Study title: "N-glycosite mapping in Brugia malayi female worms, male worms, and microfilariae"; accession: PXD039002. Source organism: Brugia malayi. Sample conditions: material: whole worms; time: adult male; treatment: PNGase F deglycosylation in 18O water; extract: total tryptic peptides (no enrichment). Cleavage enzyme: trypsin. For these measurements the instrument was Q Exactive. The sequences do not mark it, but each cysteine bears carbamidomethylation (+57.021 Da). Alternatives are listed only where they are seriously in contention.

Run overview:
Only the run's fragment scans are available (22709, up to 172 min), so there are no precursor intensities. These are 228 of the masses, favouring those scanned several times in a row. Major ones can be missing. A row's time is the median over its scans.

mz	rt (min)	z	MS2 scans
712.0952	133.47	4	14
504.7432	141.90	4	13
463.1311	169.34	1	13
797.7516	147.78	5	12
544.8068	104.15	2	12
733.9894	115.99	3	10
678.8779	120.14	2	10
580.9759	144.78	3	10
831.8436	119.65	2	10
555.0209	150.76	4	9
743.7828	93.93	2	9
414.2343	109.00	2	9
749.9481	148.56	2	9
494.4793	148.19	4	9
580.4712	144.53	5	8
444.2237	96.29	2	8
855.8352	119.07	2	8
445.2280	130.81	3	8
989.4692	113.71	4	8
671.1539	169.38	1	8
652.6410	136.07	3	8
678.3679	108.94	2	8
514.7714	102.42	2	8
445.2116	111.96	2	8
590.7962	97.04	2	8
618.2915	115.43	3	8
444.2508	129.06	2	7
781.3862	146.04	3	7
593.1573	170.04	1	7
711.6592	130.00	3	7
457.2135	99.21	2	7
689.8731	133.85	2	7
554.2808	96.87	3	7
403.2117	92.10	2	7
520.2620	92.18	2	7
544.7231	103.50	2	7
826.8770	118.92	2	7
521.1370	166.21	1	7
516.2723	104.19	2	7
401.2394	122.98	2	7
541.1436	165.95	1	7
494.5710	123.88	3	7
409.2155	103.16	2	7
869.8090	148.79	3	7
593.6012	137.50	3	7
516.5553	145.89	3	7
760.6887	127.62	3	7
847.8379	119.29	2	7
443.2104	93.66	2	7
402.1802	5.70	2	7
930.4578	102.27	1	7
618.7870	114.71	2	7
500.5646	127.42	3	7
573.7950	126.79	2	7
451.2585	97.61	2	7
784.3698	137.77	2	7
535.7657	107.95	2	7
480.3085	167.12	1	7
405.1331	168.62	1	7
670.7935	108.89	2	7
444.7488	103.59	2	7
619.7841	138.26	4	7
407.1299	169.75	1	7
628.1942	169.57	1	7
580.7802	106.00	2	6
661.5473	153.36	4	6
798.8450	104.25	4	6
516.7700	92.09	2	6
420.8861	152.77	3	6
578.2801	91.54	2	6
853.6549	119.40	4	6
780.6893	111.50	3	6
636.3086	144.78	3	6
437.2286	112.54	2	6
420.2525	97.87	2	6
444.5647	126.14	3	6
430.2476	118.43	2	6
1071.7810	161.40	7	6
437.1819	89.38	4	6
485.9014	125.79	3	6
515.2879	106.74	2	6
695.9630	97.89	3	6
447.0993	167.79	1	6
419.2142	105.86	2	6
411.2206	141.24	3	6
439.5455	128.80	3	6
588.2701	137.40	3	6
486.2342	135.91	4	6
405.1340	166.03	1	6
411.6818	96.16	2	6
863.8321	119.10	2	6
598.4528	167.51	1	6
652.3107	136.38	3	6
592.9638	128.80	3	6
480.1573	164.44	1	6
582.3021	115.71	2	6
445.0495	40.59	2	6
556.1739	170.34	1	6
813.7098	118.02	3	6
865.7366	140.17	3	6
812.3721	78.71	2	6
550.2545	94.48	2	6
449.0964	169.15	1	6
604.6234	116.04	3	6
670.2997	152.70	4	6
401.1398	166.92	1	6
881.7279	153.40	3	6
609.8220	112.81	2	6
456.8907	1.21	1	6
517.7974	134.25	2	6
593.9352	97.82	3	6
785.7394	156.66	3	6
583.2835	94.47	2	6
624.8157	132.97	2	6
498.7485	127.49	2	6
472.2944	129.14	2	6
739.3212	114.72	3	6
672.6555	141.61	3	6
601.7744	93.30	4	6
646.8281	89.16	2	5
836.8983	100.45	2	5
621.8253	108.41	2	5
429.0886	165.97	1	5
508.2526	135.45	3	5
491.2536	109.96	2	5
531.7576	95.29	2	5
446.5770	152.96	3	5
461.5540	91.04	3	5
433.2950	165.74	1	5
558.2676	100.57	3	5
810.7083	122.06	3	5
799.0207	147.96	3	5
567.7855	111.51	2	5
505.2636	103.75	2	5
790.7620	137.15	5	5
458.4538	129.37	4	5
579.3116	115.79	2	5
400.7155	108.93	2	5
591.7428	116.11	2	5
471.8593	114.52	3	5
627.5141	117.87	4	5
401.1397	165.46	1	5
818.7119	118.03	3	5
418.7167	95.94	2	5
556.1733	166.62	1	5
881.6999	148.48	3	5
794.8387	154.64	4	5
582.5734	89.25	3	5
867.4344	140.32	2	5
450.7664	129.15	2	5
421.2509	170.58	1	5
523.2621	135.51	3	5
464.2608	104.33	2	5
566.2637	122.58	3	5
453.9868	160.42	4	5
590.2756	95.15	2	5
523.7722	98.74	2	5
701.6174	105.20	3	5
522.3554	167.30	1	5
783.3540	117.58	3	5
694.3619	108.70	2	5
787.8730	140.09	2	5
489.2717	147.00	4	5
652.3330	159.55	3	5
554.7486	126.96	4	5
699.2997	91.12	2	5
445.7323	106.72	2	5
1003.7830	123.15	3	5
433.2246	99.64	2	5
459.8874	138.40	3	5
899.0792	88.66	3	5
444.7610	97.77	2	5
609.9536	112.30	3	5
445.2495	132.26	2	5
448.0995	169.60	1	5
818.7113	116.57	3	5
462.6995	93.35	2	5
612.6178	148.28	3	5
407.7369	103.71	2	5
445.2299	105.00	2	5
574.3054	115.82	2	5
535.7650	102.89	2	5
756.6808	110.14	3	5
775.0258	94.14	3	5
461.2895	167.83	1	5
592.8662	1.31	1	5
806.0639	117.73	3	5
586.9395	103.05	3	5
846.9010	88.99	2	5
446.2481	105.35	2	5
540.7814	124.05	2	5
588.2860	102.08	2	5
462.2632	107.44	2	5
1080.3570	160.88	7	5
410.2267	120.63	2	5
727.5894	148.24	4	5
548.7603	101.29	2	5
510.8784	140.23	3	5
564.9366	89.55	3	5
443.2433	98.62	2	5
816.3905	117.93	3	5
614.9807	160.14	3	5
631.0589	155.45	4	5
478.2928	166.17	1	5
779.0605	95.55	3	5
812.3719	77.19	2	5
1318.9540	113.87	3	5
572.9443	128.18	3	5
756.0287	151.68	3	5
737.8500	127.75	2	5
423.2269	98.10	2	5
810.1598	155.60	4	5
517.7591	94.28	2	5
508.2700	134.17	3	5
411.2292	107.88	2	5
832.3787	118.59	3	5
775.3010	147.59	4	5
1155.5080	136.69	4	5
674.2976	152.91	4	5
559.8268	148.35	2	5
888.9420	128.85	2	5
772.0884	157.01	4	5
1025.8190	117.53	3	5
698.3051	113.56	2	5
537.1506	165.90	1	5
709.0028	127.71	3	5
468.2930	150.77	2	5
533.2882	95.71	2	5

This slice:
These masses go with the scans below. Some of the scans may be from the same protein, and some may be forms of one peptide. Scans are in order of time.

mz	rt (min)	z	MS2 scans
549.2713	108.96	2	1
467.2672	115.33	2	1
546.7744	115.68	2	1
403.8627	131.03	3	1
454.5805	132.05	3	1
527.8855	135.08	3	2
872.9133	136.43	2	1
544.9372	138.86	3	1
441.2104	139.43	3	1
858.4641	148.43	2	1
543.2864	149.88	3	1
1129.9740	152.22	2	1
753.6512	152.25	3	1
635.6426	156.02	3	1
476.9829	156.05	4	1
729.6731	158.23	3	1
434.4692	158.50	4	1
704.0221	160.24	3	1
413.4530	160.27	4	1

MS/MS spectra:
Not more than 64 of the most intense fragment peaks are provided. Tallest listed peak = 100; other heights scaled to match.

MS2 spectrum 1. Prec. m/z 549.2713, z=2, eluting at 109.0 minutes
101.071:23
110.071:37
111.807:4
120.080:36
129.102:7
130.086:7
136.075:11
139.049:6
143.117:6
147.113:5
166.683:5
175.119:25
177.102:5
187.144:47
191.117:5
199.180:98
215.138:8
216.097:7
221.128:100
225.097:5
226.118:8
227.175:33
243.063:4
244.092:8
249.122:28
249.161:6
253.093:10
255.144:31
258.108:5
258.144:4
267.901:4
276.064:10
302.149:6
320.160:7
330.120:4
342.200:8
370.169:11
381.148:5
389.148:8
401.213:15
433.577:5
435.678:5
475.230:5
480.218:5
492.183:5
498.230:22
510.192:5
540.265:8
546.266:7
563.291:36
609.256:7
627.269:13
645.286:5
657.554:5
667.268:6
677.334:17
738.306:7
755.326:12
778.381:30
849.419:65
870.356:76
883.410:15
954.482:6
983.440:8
Fragment ions: 221.13: a2+ | 849.42: y7+ | 120.08: Imm-F | 563.29: y4+ | 778.38: y6+ | 249.12: b2+ | 175.12: y1+ | 101.07: Imm-Q | 677.33: y5+ | 136.08: Imm-Y | 540.27: parent-H2O++ | 546.27: y4-NH3+ | 320.16: b3+ | 302.15: b3-H2O+
Interpretation: TFATNPQYR, 90%
From: Bm2028, isoform f; Bm2028, isoform g (Bma-clp-1.1, A0A4E9F8K5)
Likely interfering peptide: LIDQEGADHV/2 at m/z 548.77, with 227.18: b2+ | 255.14: y2+ | 342.20: b3+ | 370.17: y3+ | 498.23: y5+ | 627.27: y6+ | 755.33: y7+ | 870.36: y8+ | 983.44: y9+

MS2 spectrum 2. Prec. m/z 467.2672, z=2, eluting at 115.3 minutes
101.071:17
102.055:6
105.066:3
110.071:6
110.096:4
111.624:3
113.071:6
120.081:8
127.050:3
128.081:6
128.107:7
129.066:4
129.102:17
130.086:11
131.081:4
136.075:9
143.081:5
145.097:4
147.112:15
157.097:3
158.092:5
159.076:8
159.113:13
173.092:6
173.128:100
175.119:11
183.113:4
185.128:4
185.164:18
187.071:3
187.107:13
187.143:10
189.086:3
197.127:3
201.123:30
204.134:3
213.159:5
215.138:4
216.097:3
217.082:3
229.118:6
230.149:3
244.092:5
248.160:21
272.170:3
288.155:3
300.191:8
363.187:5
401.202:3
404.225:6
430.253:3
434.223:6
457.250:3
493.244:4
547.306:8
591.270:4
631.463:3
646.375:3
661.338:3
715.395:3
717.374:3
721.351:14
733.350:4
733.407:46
Fragment ions: 173.13: a2+ | 733.41: y7+ | 201.12: b2+ | 248.16: y2+ | 185.16: int(VL-CO) | 129.10: y1-H2O+ | 147.11: y1+ | 187.11: int(VS) | 159.11: int(VS-CO) | 130.09: y1-NH3+ | 300.19: int(SVL) | 159.08: int(AD-CO) | 547.31: y5+ | 434.22: y4+ | 213.16: int(VL) | 363.19: y3+ | 185.13: int(LA) | 183.11: b2-H2O+ | 288.16: b3+ | 217.08: int(DT) | 230.15: y2-H2O+ | 189.09: int(DT-CO) | 646.38: y6+ | 187.07: int(AD) | 401.20: int(LADT) | 715.40: y7-H2O+
Interpretation: TVSVLADTK, 99%
From: BMA-WAH-1 (bma-wah-1, A0A0K0JQ16)

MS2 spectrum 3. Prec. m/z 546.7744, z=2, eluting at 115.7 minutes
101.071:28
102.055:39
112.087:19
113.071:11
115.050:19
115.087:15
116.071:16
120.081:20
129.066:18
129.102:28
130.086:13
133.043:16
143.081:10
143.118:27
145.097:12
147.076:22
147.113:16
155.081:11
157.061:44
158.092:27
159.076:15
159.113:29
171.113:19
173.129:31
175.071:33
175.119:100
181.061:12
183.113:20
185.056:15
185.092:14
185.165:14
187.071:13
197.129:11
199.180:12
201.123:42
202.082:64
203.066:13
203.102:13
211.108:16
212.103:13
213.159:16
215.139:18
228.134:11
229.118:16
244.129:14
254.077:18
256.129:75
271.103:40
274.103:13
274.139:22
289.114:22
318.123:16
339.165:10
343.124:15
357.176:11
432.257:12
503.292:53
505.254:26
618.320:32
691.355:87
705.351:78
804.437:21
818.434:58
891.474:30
Fragment ions: 175.12: y1+ | 691.36: y6+ | 202.08: b2+ | 271.10: b3-H2O+ | 891.47: y8+ | 158.09: y1-NH3+ | 505.25: y4+ | 289.11: b3+ | 804.44: y7+ | 112.09: Imm-R-NH3 | 133.04: Imm-C(cam) | 318.12: y2-NH3+ | 185.06: b2-NH3+ | 244.13: int(SVG)
Interpretation: SNSISVGLCR, 65%
From: Uncharacterized protein (Bm137, A0A4E9FE40), if the peptide is right
Likely interfering peptide: SSVLSDASAVR/2 at m/z 546.29, with 175.07: b2+ | 274.14: b3+ | 432.26: y4+ | 503.29: y5+ | 618.32: y6+ | 705.35: y7+ | 818.43: y8+

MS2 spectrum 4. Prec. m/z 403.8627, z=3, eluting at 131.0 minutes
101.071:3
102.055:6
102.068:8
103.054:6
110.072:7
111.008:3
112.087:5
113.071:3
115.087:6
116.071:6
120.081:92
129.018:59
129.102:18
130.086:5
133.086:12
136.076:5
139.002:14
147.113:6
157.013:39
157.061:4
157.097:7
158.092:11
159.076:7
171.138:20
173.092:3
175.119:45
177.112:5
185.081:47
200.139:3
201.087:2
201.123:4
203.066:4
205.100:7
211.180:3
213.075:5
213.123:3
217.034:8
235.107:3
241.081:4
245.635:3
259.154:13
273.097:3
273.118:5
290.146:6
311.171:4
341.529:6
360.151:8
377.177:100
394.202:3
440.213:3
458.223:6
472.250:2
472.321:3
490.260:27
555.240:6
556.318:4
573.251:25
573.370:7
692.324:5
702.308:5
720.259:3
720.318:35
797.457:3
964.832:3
Fragment ions: 377.18: y3+ | 120.08: Imm-F | 175.12: y1+ | 720.32: b6+ | 490.26: y4+ | 573.25: b5+ | 158.09: y1-NH3+ | 360.15: y3-NH3+ | 458.22: b4+ | 290.15: y2+ | 555.24: b5-H2O+ | 102.06: Imm-E | 702.31: b6-H2O+ | 112.09: Imm-R-NH3 | 273.12: y2-NH3+ | 692.32: a6+ | 311.17: b3-H2O+ | 203.07: int(SD) | 201.12: int(IS) | 200.14: b2+ | 245.64: y4++ | 173.09: int(AE-CO) | 440.21: b4-H2O+ | 201.09: int(AE) | 472.25: y4-H2O+
Interpretation: KAEEDFISDR, 99%
From: Clathrin light chain (Bma-clic-1, A0A1P6BIC6)

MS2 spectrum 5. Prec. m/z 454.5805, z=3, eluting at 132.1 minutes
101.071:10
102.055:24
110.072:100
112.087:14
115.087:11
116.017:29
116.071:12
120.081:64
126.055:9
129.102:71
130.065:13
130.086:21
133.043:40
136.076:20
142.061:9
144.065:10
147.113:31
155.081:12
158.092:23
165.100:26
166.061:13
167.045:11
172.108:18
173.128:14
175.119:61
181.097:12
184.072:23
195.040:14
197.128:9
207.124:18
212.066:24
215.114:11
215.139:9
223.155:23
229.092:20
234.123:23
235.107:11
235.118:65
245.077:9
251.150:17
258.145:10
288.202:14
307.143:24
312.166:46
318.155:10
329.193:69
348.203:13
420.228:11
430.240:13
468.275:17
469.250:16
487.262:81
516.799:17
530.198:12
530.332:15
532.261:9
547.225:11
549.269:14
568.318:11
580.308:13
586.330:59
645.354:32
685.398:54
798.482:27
Fragment ions: 110.07: Imm-H | 487.26: y5+ | 329.19: y3+ | 235.12: int(PH) | 175.12: y1+ | 586.33: y6+ | 685.40: y7+ | 312.17: y3-NH3+ | 798.48: y8+ | 165.10: y3++ | 212.07: b2-NH3+ | 158.09: y1-NH3+ | 223.16: int(HI-CO) | 229.09: b2+ | 207.12: int(PH-CO) | 251.15: int(HI) | 468.28: y9++ | 516.80: y10++ | 469.25: y5-H2O+ | 112.09: Imm-R-NH3 | 348.20: int(PHI) | 430.24: y4+ | 155.08: int(PG) | 215.11: y2-NH3+ | 547.23: b5-NH3+ | 568.32: y6-H2O+ | 258.15: int(VGT)
Interpretation: NNTPHIVVGTPGR, 99%
From: RNA helicase (bma-hel-1, A0A0K0IYM5)

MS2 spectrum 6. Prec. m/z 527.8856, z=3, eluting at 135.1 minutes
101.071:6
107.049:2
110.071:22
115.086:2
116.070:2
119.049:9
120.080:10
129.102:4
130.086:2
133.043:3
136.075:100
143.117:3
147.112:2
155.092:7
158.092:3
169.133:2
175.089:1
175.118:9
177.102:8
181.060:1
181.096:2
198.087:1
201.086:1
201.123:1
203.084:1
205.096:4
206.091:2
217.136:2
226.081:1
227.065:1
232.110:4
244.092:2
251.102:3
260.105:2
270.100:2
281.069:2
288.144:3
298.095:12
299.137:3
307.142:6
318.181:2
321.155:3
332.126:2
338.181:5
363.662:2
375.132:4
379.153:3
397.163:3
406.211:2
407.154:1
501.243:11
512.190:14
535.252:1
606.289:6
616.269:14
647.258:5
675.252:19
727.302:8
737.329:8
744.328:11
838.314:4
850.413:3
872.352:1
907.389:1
Fragment ions: 136.08: Imm-Y | 110.07: Imm-H | 675.25: b5+ | 616.27: y4+ | 512.19: b4+ | 298.10: b2+ | 744.33: y5+ | 501.24: y3+ | 175.12: y1+ | 727.30: y5-NH3+ | 101.07: Imm-Q | 647.26: a5+ | 338.18: y2+ | 232.11: int(CV-CO) | 838.31: b6+ | 375.13: int(CVD) | 321.16: y2-NH3+ | 158.09: y1-NH3+ | 133.04: Imm-C(cam) | 397.16: b3+ | 379.15: b3-H2O+ | 244.09: int(QD) | 363.66: y5-H2O++ | 270.10: a2+ | 260.11: int(CV) | 407.15: int(YQD) | 907.39: y6+
Interpretation: HCVDYYQDYYR, 99%
From: Bm9751 (Bm9751, A0A1I9G6X3)

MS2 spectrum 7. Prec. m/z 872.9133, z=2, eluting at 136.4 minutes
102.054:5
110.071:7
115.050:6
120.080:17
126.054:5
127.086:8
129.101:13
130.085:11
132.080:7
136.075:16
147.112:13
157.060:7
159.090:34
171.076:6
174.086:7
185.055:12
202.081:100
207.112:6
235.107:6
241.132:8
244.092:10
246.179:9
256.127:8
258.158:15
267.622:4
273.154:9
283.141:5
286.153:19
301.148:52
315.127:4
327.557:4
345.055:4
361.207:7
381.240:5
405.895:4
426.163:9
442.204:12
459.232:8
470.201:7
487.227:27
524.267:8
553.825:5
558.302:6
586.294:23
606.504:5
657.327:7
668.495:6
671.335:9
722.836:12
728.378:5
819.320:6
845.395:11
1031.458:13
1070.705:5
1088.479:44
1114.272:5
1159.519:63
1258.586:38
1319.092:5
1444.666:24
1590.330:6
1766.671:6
Fragment ions: 202.08: b2+ | 1159.52: y11+ | 301.15: b3+ | 1088.48: y10+ | 1258.59: y12+ | 159.09: Imm-W | 487.23: b4+ | 1444.67: y13+ | 586.29: b5+ | 286.15: int(VW) | 120.08: Imm-F | 136.08: Imm-Y | 258.16: int(VW-CO) | 1031.46: y9+ | 147.11: y1+ | 129.10: y1-H2O+ | 185.06: b2-NH3+ | 722.84: y13++ | 130.09: y1-NH3+ | 845.40: y7+ | 244.09: int(AGD) | 273.15: a3+ | 246.18: y2+ | 426.16: int(FYD) | 671.34: y5+ | 459.23: a4+ | 524.27: y4+ | 657.33: b6+ | 470.20: b4-NH3+ | 174.09: a2+ | 361.21: y3+ | 558.30: a5+ | 207.11: int(SF-CO) | 235.11: int(SF) | 283.14: b3-H2O+ | 315.13: int(AGDA)
Interpretation: SNVWVAGDASSFYDVK, 99%
From: BMA-WAH-1 (bma-wah-1, A0A0K0JQ16)

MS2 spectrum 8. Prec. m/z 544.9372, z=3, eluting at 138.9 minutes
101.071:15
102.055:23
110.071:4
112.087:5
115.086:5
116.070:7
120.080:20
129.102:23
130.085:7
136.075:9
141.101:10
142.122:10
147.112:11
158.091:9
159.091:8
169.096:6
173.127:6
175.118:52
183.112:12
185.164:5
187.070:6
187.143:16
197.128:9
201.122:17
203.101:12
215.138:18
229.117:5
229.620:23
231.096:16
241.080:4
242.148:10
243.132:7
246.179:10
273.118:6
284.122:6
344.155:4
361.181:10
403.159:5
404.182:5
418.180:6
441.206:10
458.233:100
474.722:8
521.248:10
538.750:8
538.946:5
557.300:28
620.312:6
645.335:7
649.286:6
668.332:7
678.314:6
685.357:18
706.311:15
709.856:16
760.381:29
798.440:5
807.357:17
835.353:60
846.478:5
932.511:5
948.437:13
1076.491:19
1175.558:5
Fragment ions: 458.23: y4+ | 835.35: b7+ | 175.12: y1+ | 557.30: y5+ | 102.06: a1+ | 229.62: y4++ | 120.08: Imm-F | 1076.49: b9+ | 685.36: y6+ | 215.14: int(EL-CO) | 807.36: a7+ | 101.07: Imm-Q | 706.31: b6+ | 948.44: b8+ | 441.21: y4-NH3+ | 242.15: int(LQ) | 141.10: int(PA-CO) | 361.18: y3+ | 197.13: int(VP) | 158.09: y1-NH3+ | 538.75: b9++ | 474.72: b8++ | 668.33: y6-NH3+ | 243.13: int(EL) | 273.12: y2-NH3+ | 169.10: int(PA) | 284.12: int(PAD) | 187.07: int(GE) | 649.29: b5+ | 418.18: b7++ | 678.31: a6+ | 112.09: Imm-R-NH3 | 1175.56: b10+ | 798.44: y7+ | 344.16: y3-NH3+
Interpretation: ERDTFGELQVPADR, 99%
From: fumarate hydratase (Bma-fum-1, A0A4E9FCM9)

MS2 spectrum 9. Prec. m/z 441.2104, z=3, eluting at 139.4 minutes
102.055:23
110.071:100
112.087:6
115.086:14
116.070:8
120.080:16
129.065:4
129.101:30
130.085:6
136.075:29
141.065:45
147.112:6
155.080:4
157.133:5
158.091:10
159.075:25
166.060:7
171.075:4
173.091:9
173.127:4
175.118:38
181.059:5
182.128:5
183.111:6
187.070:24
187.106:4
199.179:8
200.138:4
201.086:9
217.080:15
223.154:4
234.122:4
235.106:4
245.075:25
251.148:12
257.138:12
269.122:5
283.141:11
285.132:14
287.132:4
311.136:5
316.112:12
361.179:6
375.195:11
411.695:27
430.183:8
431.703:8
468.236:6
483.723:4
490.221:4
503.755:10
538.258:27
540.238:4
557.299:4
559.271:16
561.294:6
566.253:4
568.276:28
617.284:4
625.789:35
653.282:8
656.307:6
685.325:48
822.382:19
Fragment ions: 110.07: Imm-H | 685.33: y5+ | 175.12: y1+ | 625.79: y10++ | 136.08: Imm-Y | 568.28: y9++ | 411.70: y6++ | 538.26: y4+ | 159.08: a2+ | 245.08: int(DE) | 187.07: b2+ | 102.06: Imm-E | 822.38: y6+ | 559.27: y9-H2O++ | 120.08: Imm-F | 217.08: int(DE-CO) | 285.13: int(HF) | 251.15: int(LH) | 257.14: int(HF-CO) | 316.11: b3+ | 375.20: y3+ | 283.14: int(FY-CO) | 158.09: y1-NH3+ | 503.76: y8++ | 201.09: int(EA) | 173.09: int(EA-CO) | 468.24: y7++ | 112.09: Imm-R-NH3 | 311.14: int(FY) | 223.15: int(LH-CO) | 287.13: y2-NH3+ | 235.11: int(YA)
Interpretation: ADEALHFYAER, 99%
From: Bm2028, isoform f; Bm2028, isoform g (Bma-clp-1.1, A0A4E9F8K5)

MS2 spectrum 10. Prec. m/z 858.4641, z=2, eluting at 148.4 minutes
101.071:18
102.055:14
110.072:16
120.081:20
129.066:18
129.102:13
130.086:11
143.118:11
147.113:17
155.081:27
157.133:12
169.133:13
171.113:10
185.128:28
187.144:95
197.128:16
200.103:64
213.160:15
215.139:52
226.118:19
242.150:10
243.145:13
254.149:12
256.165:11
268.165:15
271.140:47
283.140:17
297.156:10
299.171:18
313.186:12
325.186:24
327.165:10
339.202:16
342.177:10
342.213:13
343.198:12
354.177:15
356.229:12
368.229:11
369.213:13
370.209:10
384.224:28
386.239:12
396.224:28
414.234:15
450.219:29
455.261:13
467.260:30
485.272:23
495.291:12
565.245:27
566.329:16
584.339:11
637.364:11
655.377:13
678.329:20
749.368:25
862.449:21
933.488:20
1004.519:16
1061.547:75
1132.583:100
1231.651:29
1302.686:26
Fragment ions: 1132.58: y12+ | 187.14: a2+ | 1061.55: y11+ | 200.10: int(AGA) | 215.14: b2+ | 271.14: int(AGAA) | 467.26: b6-H2O+ | 1231.65: y13+ | 450.22: y4+ | 185.13: int(LA) | 396.22: b5-H2O+ | 565.25: y5+ | 1302.69: y14+ | 749.37: y7+ | 325.19: b4-H2O+ | 485.27: b6+ | 862.45: y8+ | 678.33: y6+ | 933.49: y9+ | 299.17: int(GAAV) | 129.07: int(AG) | 101.07: int(AG-CO) | 147.11: y1+ | 566.33: b7-H2O+ | 197.13: b2-H2O+ | 1004.52: y10+ | 414.23: b5+ | 268.17: b3-H2O+ | 102.06: Imm-E | 655.38: b8+ | 129.10: y1-H2O+ | 157.13: int(LA-CO) | 386.24: a5+ | 343.20: b4+ | 313.19: int(LAGA) | 130.09: y1-NH3+ | 256.17: int(AAL) | 143.12: int(AV-CO) | 584.34: b7+ | 637.36: b8-H2O+ | 242.15: int(LAG) | 171.11: int(AV)
Interpretation: TLAGAAVAGAALAIDSSEK, 99%
From: BMA-WAH-1 (bma-wah-1, A0A0K0JQ16)

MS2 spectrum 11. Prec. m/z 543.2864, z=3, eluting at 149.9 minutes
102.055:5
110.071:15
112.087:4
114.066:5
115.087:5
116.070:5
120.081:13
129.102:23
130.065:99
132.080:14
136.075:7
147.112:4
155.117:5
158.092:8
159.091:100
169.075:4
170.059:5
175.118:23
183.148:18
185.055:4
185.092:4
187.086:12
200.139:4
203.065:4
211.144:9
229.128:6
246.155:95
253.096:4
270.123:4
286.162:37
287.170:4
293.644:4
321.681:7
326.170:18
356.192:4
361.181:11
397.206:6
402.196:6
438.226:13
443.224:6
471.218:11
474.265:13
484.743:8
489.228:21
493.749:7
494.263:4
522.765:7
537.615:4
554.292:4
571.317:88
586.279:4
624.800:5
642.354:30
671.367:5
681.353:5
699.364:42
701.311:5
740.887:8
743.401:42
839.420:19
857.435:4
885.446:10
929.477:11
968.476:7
Fragment ions: 159.09: Imm-W | 246.16: y2+ | 571.32: y5+ | 743.40: y7+ | 699.36: b7+ | 286.16: y5++ | 642.35: y6+ | 175.12: y1+ | 489.23: b5+ | 183.15: int(PL-CO) | 326.17: int(PLD) | 474.27: y4+ | 361.18: y3+ | 471.22: b5-H2O+ | 929.48: y8+ | 885.45: b8+ | 211.14: int(PL) | 158.09: y1-NH3+ | 484.74: b9-H2O++ | 321.68: y6++ | 493.75: b9++ | 968.48: b9-H2O+ | 229.13: y2-NH3+ | 397.21: int(APLD) | 402.20: b4+ | 443.22: b8++ | 671.37: a7+ | 681.35: b7-H2O+ | 112.09: Imm-R-NH3 | 586.28: b6+ | 554.29: y5-NH3+ | 203.07: int(SD) | 293.64: b6++ | 185.06: int(SD-H2O) | 185.09: int(SP) | 287.17: b3+ | 200.14: b2+
Interpretation: KASDSPLWTAPLDAR, 99%
From: Bm9751 (Bm9751, A0A1I9G6X3)

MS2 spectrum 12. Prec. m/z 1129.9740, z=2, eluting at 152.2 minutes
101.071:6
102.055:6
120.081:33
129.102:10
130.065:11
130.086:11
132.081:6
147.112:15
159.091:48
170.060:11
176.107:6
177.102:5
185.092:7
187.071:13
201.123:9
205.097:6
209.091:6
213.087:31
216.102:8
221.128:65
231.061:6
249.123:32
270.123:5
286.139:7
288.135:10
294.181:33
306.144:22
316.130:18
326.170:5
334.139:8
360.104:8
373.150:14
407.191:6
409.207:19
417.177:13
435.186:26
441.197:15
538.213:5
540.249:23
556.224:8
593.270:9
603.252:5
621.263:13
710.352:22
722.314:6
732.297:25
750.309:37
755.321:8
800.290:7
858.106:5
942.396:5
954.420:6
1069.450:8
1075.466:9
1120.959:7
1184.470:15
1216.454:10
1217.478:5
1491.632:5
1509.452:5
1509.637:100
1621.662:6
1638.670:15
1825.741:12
Fragment ions: 1509.64: y13+ | 221.13: a2+ | 159.09: Imm-W | 750.31: b6+ | 294.18: y2+ | 120.08: Imm-F | 249.12: b2+ | 213.09: int(PD) | 435.19: b4+ | 732.30: b6-H2O+ | 540.25: y4+ | 710.35: y6+ | 306.14: b3+ | 409.21: y3+ | 316.13: int(EW) | 147.11: y1+ | 441.20: int(PDID) | 1184.47: y10+ | 1638.67: y14+ | 373.15: int(GEW) | 417.18: b4-H2O+ | 187.07: int(GE) | 621.26: b5+ | 130.09: y1-NH3+ | 288.14: b3-H2O+ | 129.10: y1-H2O+ | 1075.47: b9+ | 593.27: a5+ | 1069.45: y9+ | 334.14: int(FGE) | 755.32: y13++ | 556.22: int(PDIDD) | 360.10: int(DDE) | 185.09: int(PD-CO) | 1120.96: parent-H2O++ | 286.14: int(DGI) | 954.42: y8+ | 102.06: Imm-E | 407.19: a4+ | 1621.66: y14-NH3+ | 231.06: int(DD) | 205.10: int(FG) | 722.31: a6+ | 177.10: int(FG-CO) | 603.25: b5-H2O+ | 1491.63: y13-H2O+ | 326.17: int(PDI)
Interpretation: TFGEWEPDIDDEDGIMDFK, 99%
From: Uncharacterized protein (Bm137, A0A4E9FE40)

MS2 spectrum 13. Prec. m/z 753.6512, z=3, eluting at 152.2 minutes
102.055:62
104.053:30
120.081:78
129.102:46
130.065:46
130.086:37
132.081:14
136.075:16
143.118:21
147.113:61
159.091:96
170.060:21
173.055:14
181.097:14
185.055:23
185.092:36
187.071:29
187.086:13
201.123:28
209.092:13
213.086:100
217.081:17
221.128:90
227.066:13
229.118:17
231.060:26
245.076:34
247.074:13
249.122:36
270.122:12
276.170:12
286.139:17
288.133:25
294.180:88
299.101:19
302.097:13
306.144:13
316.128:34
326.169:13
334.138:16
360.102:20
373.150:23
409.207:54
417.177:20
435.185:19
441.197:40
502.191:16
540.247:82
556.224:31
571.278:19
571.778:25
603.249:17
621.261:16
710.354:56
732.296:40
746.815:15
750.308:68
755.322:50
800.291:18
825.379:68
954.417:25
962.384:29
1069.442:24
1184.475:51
The same neutral mass as scan 12, in a different charge state and at about the same time. Recurring here: scan 12's y2+, y3+, y4+, y6+, y8+, y9+, y10+ and y13++.
Fragment ions: 213.09: int(PD) | 159.09: Imm-W | 221.13: a2+ | 294.18: y2+ | 540.25: y4+ | 120.08: Imm-F | 750.31: b6+ | 825.38: y7+ | 102.06: Imm-E | 147.11: y1+ | 710.35: y6+ | 409.21: y3+ | 1184.48: y10+ | 755.32: y13++ | 129.10: y1-H2O+ | 732.30: b6-H2O+ | 441.20: int(PDID) | 130.09: y1-NH3+ | 185.09: int(PD-CO) | 249.12: b2+ | 316.13: int(EW) | 245.08: int(DE) | 556.22: int(PDIDD) | 104.05: Imm-M | 962.38: b8+ | 187.07: int(GE) | 201.12: int(DI-CO) | 231.06: int(DD) | 954.42: y8+ | 288.13: b3-H2O+ | 1069.44: y9+ | 373.15: int(GEW) | 417.18: b4-H2O+ | 360.10: int(DDE) | 435.19: b4+ | 286.14: int(DGI) | 603.25: b5-H2O+ | 217.08: int(DE-CO) | 229.12: int(DI) | 621.26: b5+ | 334.14: int(FGE) | 502.19: int(GEWE) | 746.82: y13-NH3++ | 173.06: int(DG) | 326.17: int(PDI) | 306.14: b3+ | 227.07: int(DE-H2O) | 302.10: int(EDG) | 247.07: int(MD) | 276.17: y2-H2O+
Interpretation: TFGEWEPDIDDEDGIMDFK, 99%
From: Uncharacterized protein (Bm137, A0A4E9FE40)

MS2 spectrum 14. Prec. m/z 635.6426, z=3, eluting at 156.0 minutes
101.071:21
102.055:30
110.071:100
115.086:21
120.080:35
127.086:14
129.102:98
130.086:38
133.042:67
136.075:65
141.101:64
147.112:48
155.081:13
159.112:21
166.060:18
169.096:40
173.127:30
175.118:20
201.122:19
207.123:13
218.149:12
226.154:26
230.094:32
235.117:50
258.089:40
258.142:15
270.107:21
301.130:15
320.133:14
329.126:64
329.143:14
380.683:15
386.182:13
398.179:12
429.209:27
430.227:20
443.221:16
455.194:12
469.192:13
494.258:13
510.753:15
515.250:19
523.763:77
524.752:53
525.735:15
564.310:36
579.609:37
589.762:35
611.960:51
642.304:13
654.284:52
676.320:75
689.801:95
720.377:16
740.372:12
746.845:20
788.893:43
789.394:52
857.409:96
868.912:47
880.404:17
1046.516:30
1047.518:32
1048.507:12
Fragment ions: 110.07: Imm-H | 129.10: y1-H2O+ | 857.41: y7+ | 676.32: y11++ | 133.04: Imm-C(cam) | 136.08: Imm-Y | 329.13: b3+ | 141.10: a2+ | 524.75: b9++ | 789.39: y13++ M+1 | 611.96: y15+++ | 235.12: int(PH) | 147.11: y1+ | 868.91: y14++ | 788.89: y13++ | 258.09: int(PC) | 169.10: b2+ | 130.09: y1-NH3+ | 579.61: y14+++ | 120.08: Imm-F | 230.09: int(PC-CO) | 102.06: Imm-E | 429.21: y7++ | 226.15: int(PK) | 443.22: b8++ | 720.38: int(PKPPHY) | 380.68: y6++ | 301.13: a3+ | 258.14: y2-H2O+ | 494.26: y4+ | 207.12: int(PH-CO) | 386.18: int(CPK) | 740.37: y12++ | 1048.51: b9+ | 398.18: int(PHY)
Interpretation: APCPKPPHYPHEAFEK, 99%
From: Uncharacterized protein (Bm137, A0A4E9FE40)

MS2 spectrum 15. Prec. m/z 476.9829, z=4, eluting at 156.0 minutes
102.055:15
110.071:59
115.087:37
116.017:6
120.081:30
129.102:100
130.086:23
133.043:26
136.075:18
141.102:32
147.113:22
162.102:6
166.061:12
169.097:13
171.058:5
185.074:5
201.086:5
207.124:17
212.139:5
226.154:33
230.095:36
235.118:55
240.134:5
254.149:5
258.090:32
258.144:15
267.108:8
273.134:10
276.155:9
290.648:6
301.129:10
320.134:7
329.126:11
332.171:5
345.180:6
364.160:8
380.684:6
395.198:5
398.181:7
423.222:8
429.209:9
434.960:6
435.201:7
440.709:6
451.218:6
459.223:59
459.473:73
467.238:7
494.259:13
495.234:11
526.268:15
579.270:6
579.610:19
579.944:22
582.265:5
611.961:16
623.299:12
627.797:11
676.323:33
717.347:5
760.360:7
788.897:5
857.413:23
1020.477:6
Same neutral mass as scan 14, in a different charge state and at about the same time. Shared peaks include that scan's y4+, y6++, y7+, y7++, y11++, y13++, y14+++ and y15+++.
Fragment ions: 129.10: y1-H2O+ | 459.47: y15++++ M+1 | 110.07: Imm-H | 459.22: y15++++ | 676.32: y11++ | 141.10: a2+ | 120.08: Imm-F | 133.04: Imm-C(cam) | 857.41: y7+ | 130.09: y1-NH3+ | 579.94: y14+++ M+1 | 147.11: y1+ | 579.61: y14+++ | 136.08: Imm-Y | 611.96: y15+++ | 526.27: y13+++ | 102.06: Imm-E | 258.14: y2-H2O+ | 169.10: b2+ | 494.26: y4+ | 623.30: y5+ | 495.23: int(PPHY) | 329.13: b3+ | 627.80: y10++ | 301.13: a3+ | 429.21: y7++ | 276.16: y2+ | 423.22: y3+ | 364.16: int(PHE) | 760.36: y6+ | 435.20: int(PHEA) | 398.18: int(PHY) | 579.27: y9++ | 434.96: y14++++ | 380.68: y6++ | 1020.48: y8+ | 451.22: y11+++ | 582.27: int(PHEAF) | 332.17: int(PPH) | 788.90: y13++
Interpretation: APCPKPPHYPHEAFEK, 99%
From: Uncharacterized protein (Bm137, A0A4E9FE40)

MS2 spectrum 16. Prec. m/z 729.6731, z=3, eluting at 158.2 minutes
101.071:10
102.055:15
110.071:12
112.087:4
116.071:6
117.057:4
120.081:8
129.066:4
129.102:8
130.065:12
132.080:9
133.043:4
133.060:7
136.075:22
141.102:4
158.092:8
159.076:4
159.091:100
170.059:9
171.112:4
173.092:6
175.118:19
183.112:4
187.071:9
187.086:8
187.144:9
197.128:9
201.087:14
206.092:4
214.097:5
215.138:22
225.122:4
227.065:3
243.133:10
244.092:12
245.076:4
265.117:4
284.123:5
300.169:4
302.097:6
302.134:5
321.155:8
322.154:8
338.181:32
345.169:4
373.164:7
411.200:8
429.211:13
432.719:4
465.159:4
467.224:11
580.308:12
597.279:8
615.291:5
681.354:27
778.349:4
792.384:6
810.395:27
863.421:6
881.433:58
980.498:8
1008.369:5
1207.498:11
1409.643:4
Fragment ions: 159.09: Imm-W | 881.43: y7+ | 338.18: y2+ | 810.40: y6+ | 681.35: y5+ | 136.08: Imm-Y | 215.14: a2+ | 175.12: y1+ | 102.06: a1+ | 201.09: int(AE) | 429.21: b3+ | 244.09: int(DQ) | 580.31: y4+ | 1207.50: b9+ | 467.22: y3+ | 101.07: Imm-Q | 243.13: b2+ | 187.07: int(GE) | 597.28: b4-H2O+ | 158.09: y1-NH3+ | 321.16: y2-NH3+ | 980.50: y8+ | 411.20: b3-H2O+ | 373.16: int(WW) | 173.09: int(AE-CO) | 792.38: y6-H2O+ | 302.10: int(GED) | 863.42: y7-H2O+ | 302.13: int(AET) | 284.12: int(AET-H2O) | 615.29: b4+ | 465.16: int(YGED) | 778.35: b5+ | 112.09: Imm-R-NH3 | 245.08: int(ED) | 225.12: b2-H2O+ | 1409.64: y12+ | 300.17: int(LW) | 159.08: int(GE-CO) | 171.11: int(VA) | 345.17: int(WW-CO) | 227.07: int(ED-H2O)
Interpretation: ELWWYGEDQVAETLEYR, 99%
From: BMA-WAH-1 (bma-wah-1, A0A0K0JQ16)

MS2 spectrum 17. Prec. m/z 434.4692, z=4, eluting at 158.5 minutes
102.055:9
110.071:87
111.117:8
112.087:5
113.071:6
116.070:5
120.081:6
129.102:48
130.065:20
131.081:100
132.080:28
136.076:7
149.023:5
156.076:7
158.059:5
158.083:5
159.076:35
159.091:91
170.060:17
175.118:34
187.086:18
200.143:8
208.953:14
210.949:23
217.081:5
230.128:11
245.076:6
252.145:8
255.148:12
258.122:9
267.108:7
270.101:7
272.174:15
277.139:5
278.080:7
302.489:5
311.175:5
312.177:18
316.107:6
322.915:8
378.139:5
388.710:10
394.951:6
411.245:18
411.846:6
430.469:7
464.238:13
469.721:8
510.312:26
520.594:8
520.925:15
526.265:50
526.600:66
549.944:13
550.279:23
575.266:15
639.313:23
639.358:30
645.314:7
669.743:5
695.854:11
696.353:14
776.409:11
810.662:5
Fragment ions: 131.08: a2+ | 159.09: Imm-W | 110.07: Imm-H | 526.60: y12+++ M+1 | 526.27: y12+++ | 159.08: b2+ | 175.12: y1+ | 639.36: y5+ | 510.31: y4+ | 639.31: y10++ | 550.28: y13+++ M+1 | 411.25: y3+ | 312.18: y2+ | 575.27: y9++ | 696.35: y11++ M+1 | 549.94: y13+++ | 464.24: y11+++ | 695.85: y11++ | 230.13: int(AW-CO) | 776.41: y6+ | 388.71: y6++ | 102.06: Imm-E | 258.12: int(AW) | 267.11: int(EH) | 245.08: int(DE) | 394.95: y12++++ | 112.09: Imm-R-NH3 | 302.49: y7+++ | 217.08: int(DE-CO) | 311.18: y5-H2O++
Interpretation: SAWLKDEEHEVVHR, 99%
From: procollagen-proline 4-dioxygenase (bma-dpy-18.2, A0A1P6BZ71)

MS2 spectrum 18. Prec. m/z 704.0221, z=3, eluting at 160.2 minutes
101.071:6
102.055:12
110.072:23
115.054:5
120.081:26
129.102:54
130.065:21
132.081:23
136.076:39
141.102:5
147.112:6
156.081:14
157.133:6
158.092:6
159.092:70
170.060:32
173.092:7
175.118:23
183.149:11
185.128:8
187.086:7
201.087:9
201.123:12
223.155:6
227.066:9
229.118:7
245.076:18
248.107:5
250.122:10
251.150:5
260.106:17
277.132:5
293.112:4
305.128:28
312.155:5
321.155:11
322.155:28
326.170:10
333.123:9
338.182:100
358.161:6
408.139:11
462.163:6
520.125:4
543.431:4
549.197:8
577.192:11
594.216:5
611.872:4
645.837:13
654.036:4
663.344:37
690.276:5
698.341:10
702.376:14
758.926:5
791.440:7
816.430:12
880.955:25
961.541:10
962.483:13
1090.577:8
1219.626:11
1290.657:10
Fragment ions: 338.18: y2+ | 159.09: Imm-W | 136.08: Imm-Y | 663.34: y5+ | 322.16: a2+ | 880.96: y15++ | 175.12: y1+ | 245.08: int(ED) | 702.38: y12++ | 645.84: y11++ | 962.48: y16++ | 816.43: y14++ | 201.12: int(DL-CO) | 102.06: Imm-E | 1219.63: y10+ | 321.16: y2-NH3+ | 408.14: int(YED) | 326.17: int(PID) | 1290.66: y11+ | 698.34: parent-NH3+++ | 961.54: y8+ | 227.07: int(ED-H2O) | 201.09: int(AE) | 1090.58: y9+ | 185.13: int(LA) | 173.09: int(AE-CO) | 791.44: y6+ | 229.12: int(DL) | 158.09: y1-NH3+ | 157.13: int(LA-CO) | 358.16: int(EDL) | 758.93: y13++ | 594.22: b4+ | 293.11: int(YE)
Interpretation: WYEDLLAEEGLKPIDYR, 99%
From: procollagen-proline 4-dioxygenase (bma-dpy-18.2, A0A1P6BZ71)

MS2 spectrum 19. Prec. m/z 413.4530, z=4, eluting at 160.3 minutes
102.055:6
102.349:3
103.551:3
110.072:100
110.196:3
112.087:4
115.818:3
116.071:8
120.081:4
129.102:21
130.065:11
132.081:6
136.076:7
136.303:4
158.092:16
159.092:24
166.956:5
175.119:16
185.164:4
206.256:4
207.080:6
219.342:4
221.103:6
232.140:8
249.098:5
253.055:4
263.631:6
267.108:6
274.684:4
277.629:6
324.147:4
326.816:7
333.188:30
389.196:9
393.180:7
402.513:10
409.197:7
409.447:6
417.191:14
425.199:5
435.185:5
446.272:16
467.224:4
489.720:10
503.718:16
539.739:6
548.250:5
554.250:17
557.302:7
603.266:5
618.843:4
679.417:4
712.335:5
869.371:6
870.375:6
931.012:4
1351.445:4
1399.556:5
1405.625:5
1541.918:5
Fragment ions: 110.07: Imm-H | 333.19: y3+ | 159.09: Imm-W | 554.25: b4+ | 503.72: b7++ | 175.12: y1+ | 158.09: y1-NH3+ | 446.27: y4+ | 417.19: b3+ | 402.51: b9+++ | 389.20: a3+ | 232.14: y2+ | 409.20: parent-NH3++++ | 557.30: y5-NH3+ | 267.11: int(EH) | 870.38: b6+ M+1 | 869.37: b6+ | 102.06: Imm-E | 277.63: b4++ | 409.45: parent-NH3++++ M+1 | 249.10: int(EH-H2O) | 435.19: b6++ | 603.27: b9++ | 324.15: int(HW) | 112.09: Imm-R-NH3
Interpretation: RMEHWEHAQITGR, 99%
From: BMA-WAH-1 (bma-wah-1, A0A0K0JQ16)

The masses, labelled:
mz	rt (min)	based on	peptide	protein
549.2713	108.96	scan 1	TFATNPQYR	Bma-clp-1.1
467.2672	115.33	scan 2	TVSVLADTK	bma-wah-1
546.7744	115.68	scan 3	SNSISVGLCR (uncertain)	Bm137, if the peptide is right
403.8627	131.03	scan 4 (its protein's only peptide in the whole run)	KAEEDFISDR	Bma-clic-1 (rests on one peptide)
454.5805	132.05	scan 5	NNTPHIVVGTPGR	bma-hel-1
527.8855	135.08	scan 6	HCVDYYQDYYR	Bm9751 (A0A1I9G6X3)
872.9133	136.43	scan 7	SNVWVAGDASSFYDVK	bma-wah-1
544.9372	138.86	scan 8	ERDTFGELQVPADR	Bma-fum-1
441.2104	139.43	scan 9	ADEALHFYAER	Bma-clp-1.1
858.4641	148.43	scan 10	TLAGAAVAGAALAIDSSEK	bma-wah-1
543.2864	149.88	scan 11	KASDSPLWTAPLDAR	Bm9751 (A0A1I9G6X3)
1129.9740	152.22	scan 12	TFGEWEPDIDDEDGIMDFK	Bm137
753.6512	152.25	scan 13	TFGEWEPDIDDEDGIMDFK	Bm137
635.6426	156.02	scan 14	APCPKPPHYPHEAFEK	Bm137
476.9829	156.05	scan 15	APCPKPPHYPHEAFEK	Bm137
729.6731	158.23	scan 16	ELWWYGEDQVAETLEYR	bma-wah-1
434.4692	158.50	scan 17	SAWLKDEEHEVVHR	bma-dpy-18.2
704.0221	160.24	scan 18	WYEDLLAEEGLKPIDYR	bma-dpy-18.2
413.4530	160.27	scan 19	RMEHWEHAQITGR	bma-wah-1

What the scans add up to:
- Scans 1 and 9: 2 peptides of Bm2028, isoform f; Bm2028, isoform g (Bma-clp-1.1, A0A4E9F8K5). These scans cover residues 405-415 and 764-772 of its 889 residues.
- Scans 2, 7, 10, 16 and 19: 5 peptides of BMA-WAH-1 (bma-wah-1, A0A0K0JQ16). These scans cover residues 153-171, 280-296, 534-549, 554-566 and 607-615 of its 681 residues.
- Scans 6 and 11: 2 peptides of Bm9751 (Bm9751, A0A1I9G6X3). These scans cover residues 60-74 and 83-93 of its 139 residues.
- Scans 12, 13, 14 and 15: 2 peptides of Uncharacterized protein (Bm137, A0A4E9FE40). These scans cover residues 75-109 of its 112 residues. Scan 3 may belong here too.
- Scans 17 and 18: 2 peptides of procollagen-proline 4-dioxygenase (bma-dpy-18.2, A0A1P6BZ71). These scans cover residues 250-266 and 380-393 of its 541 residues.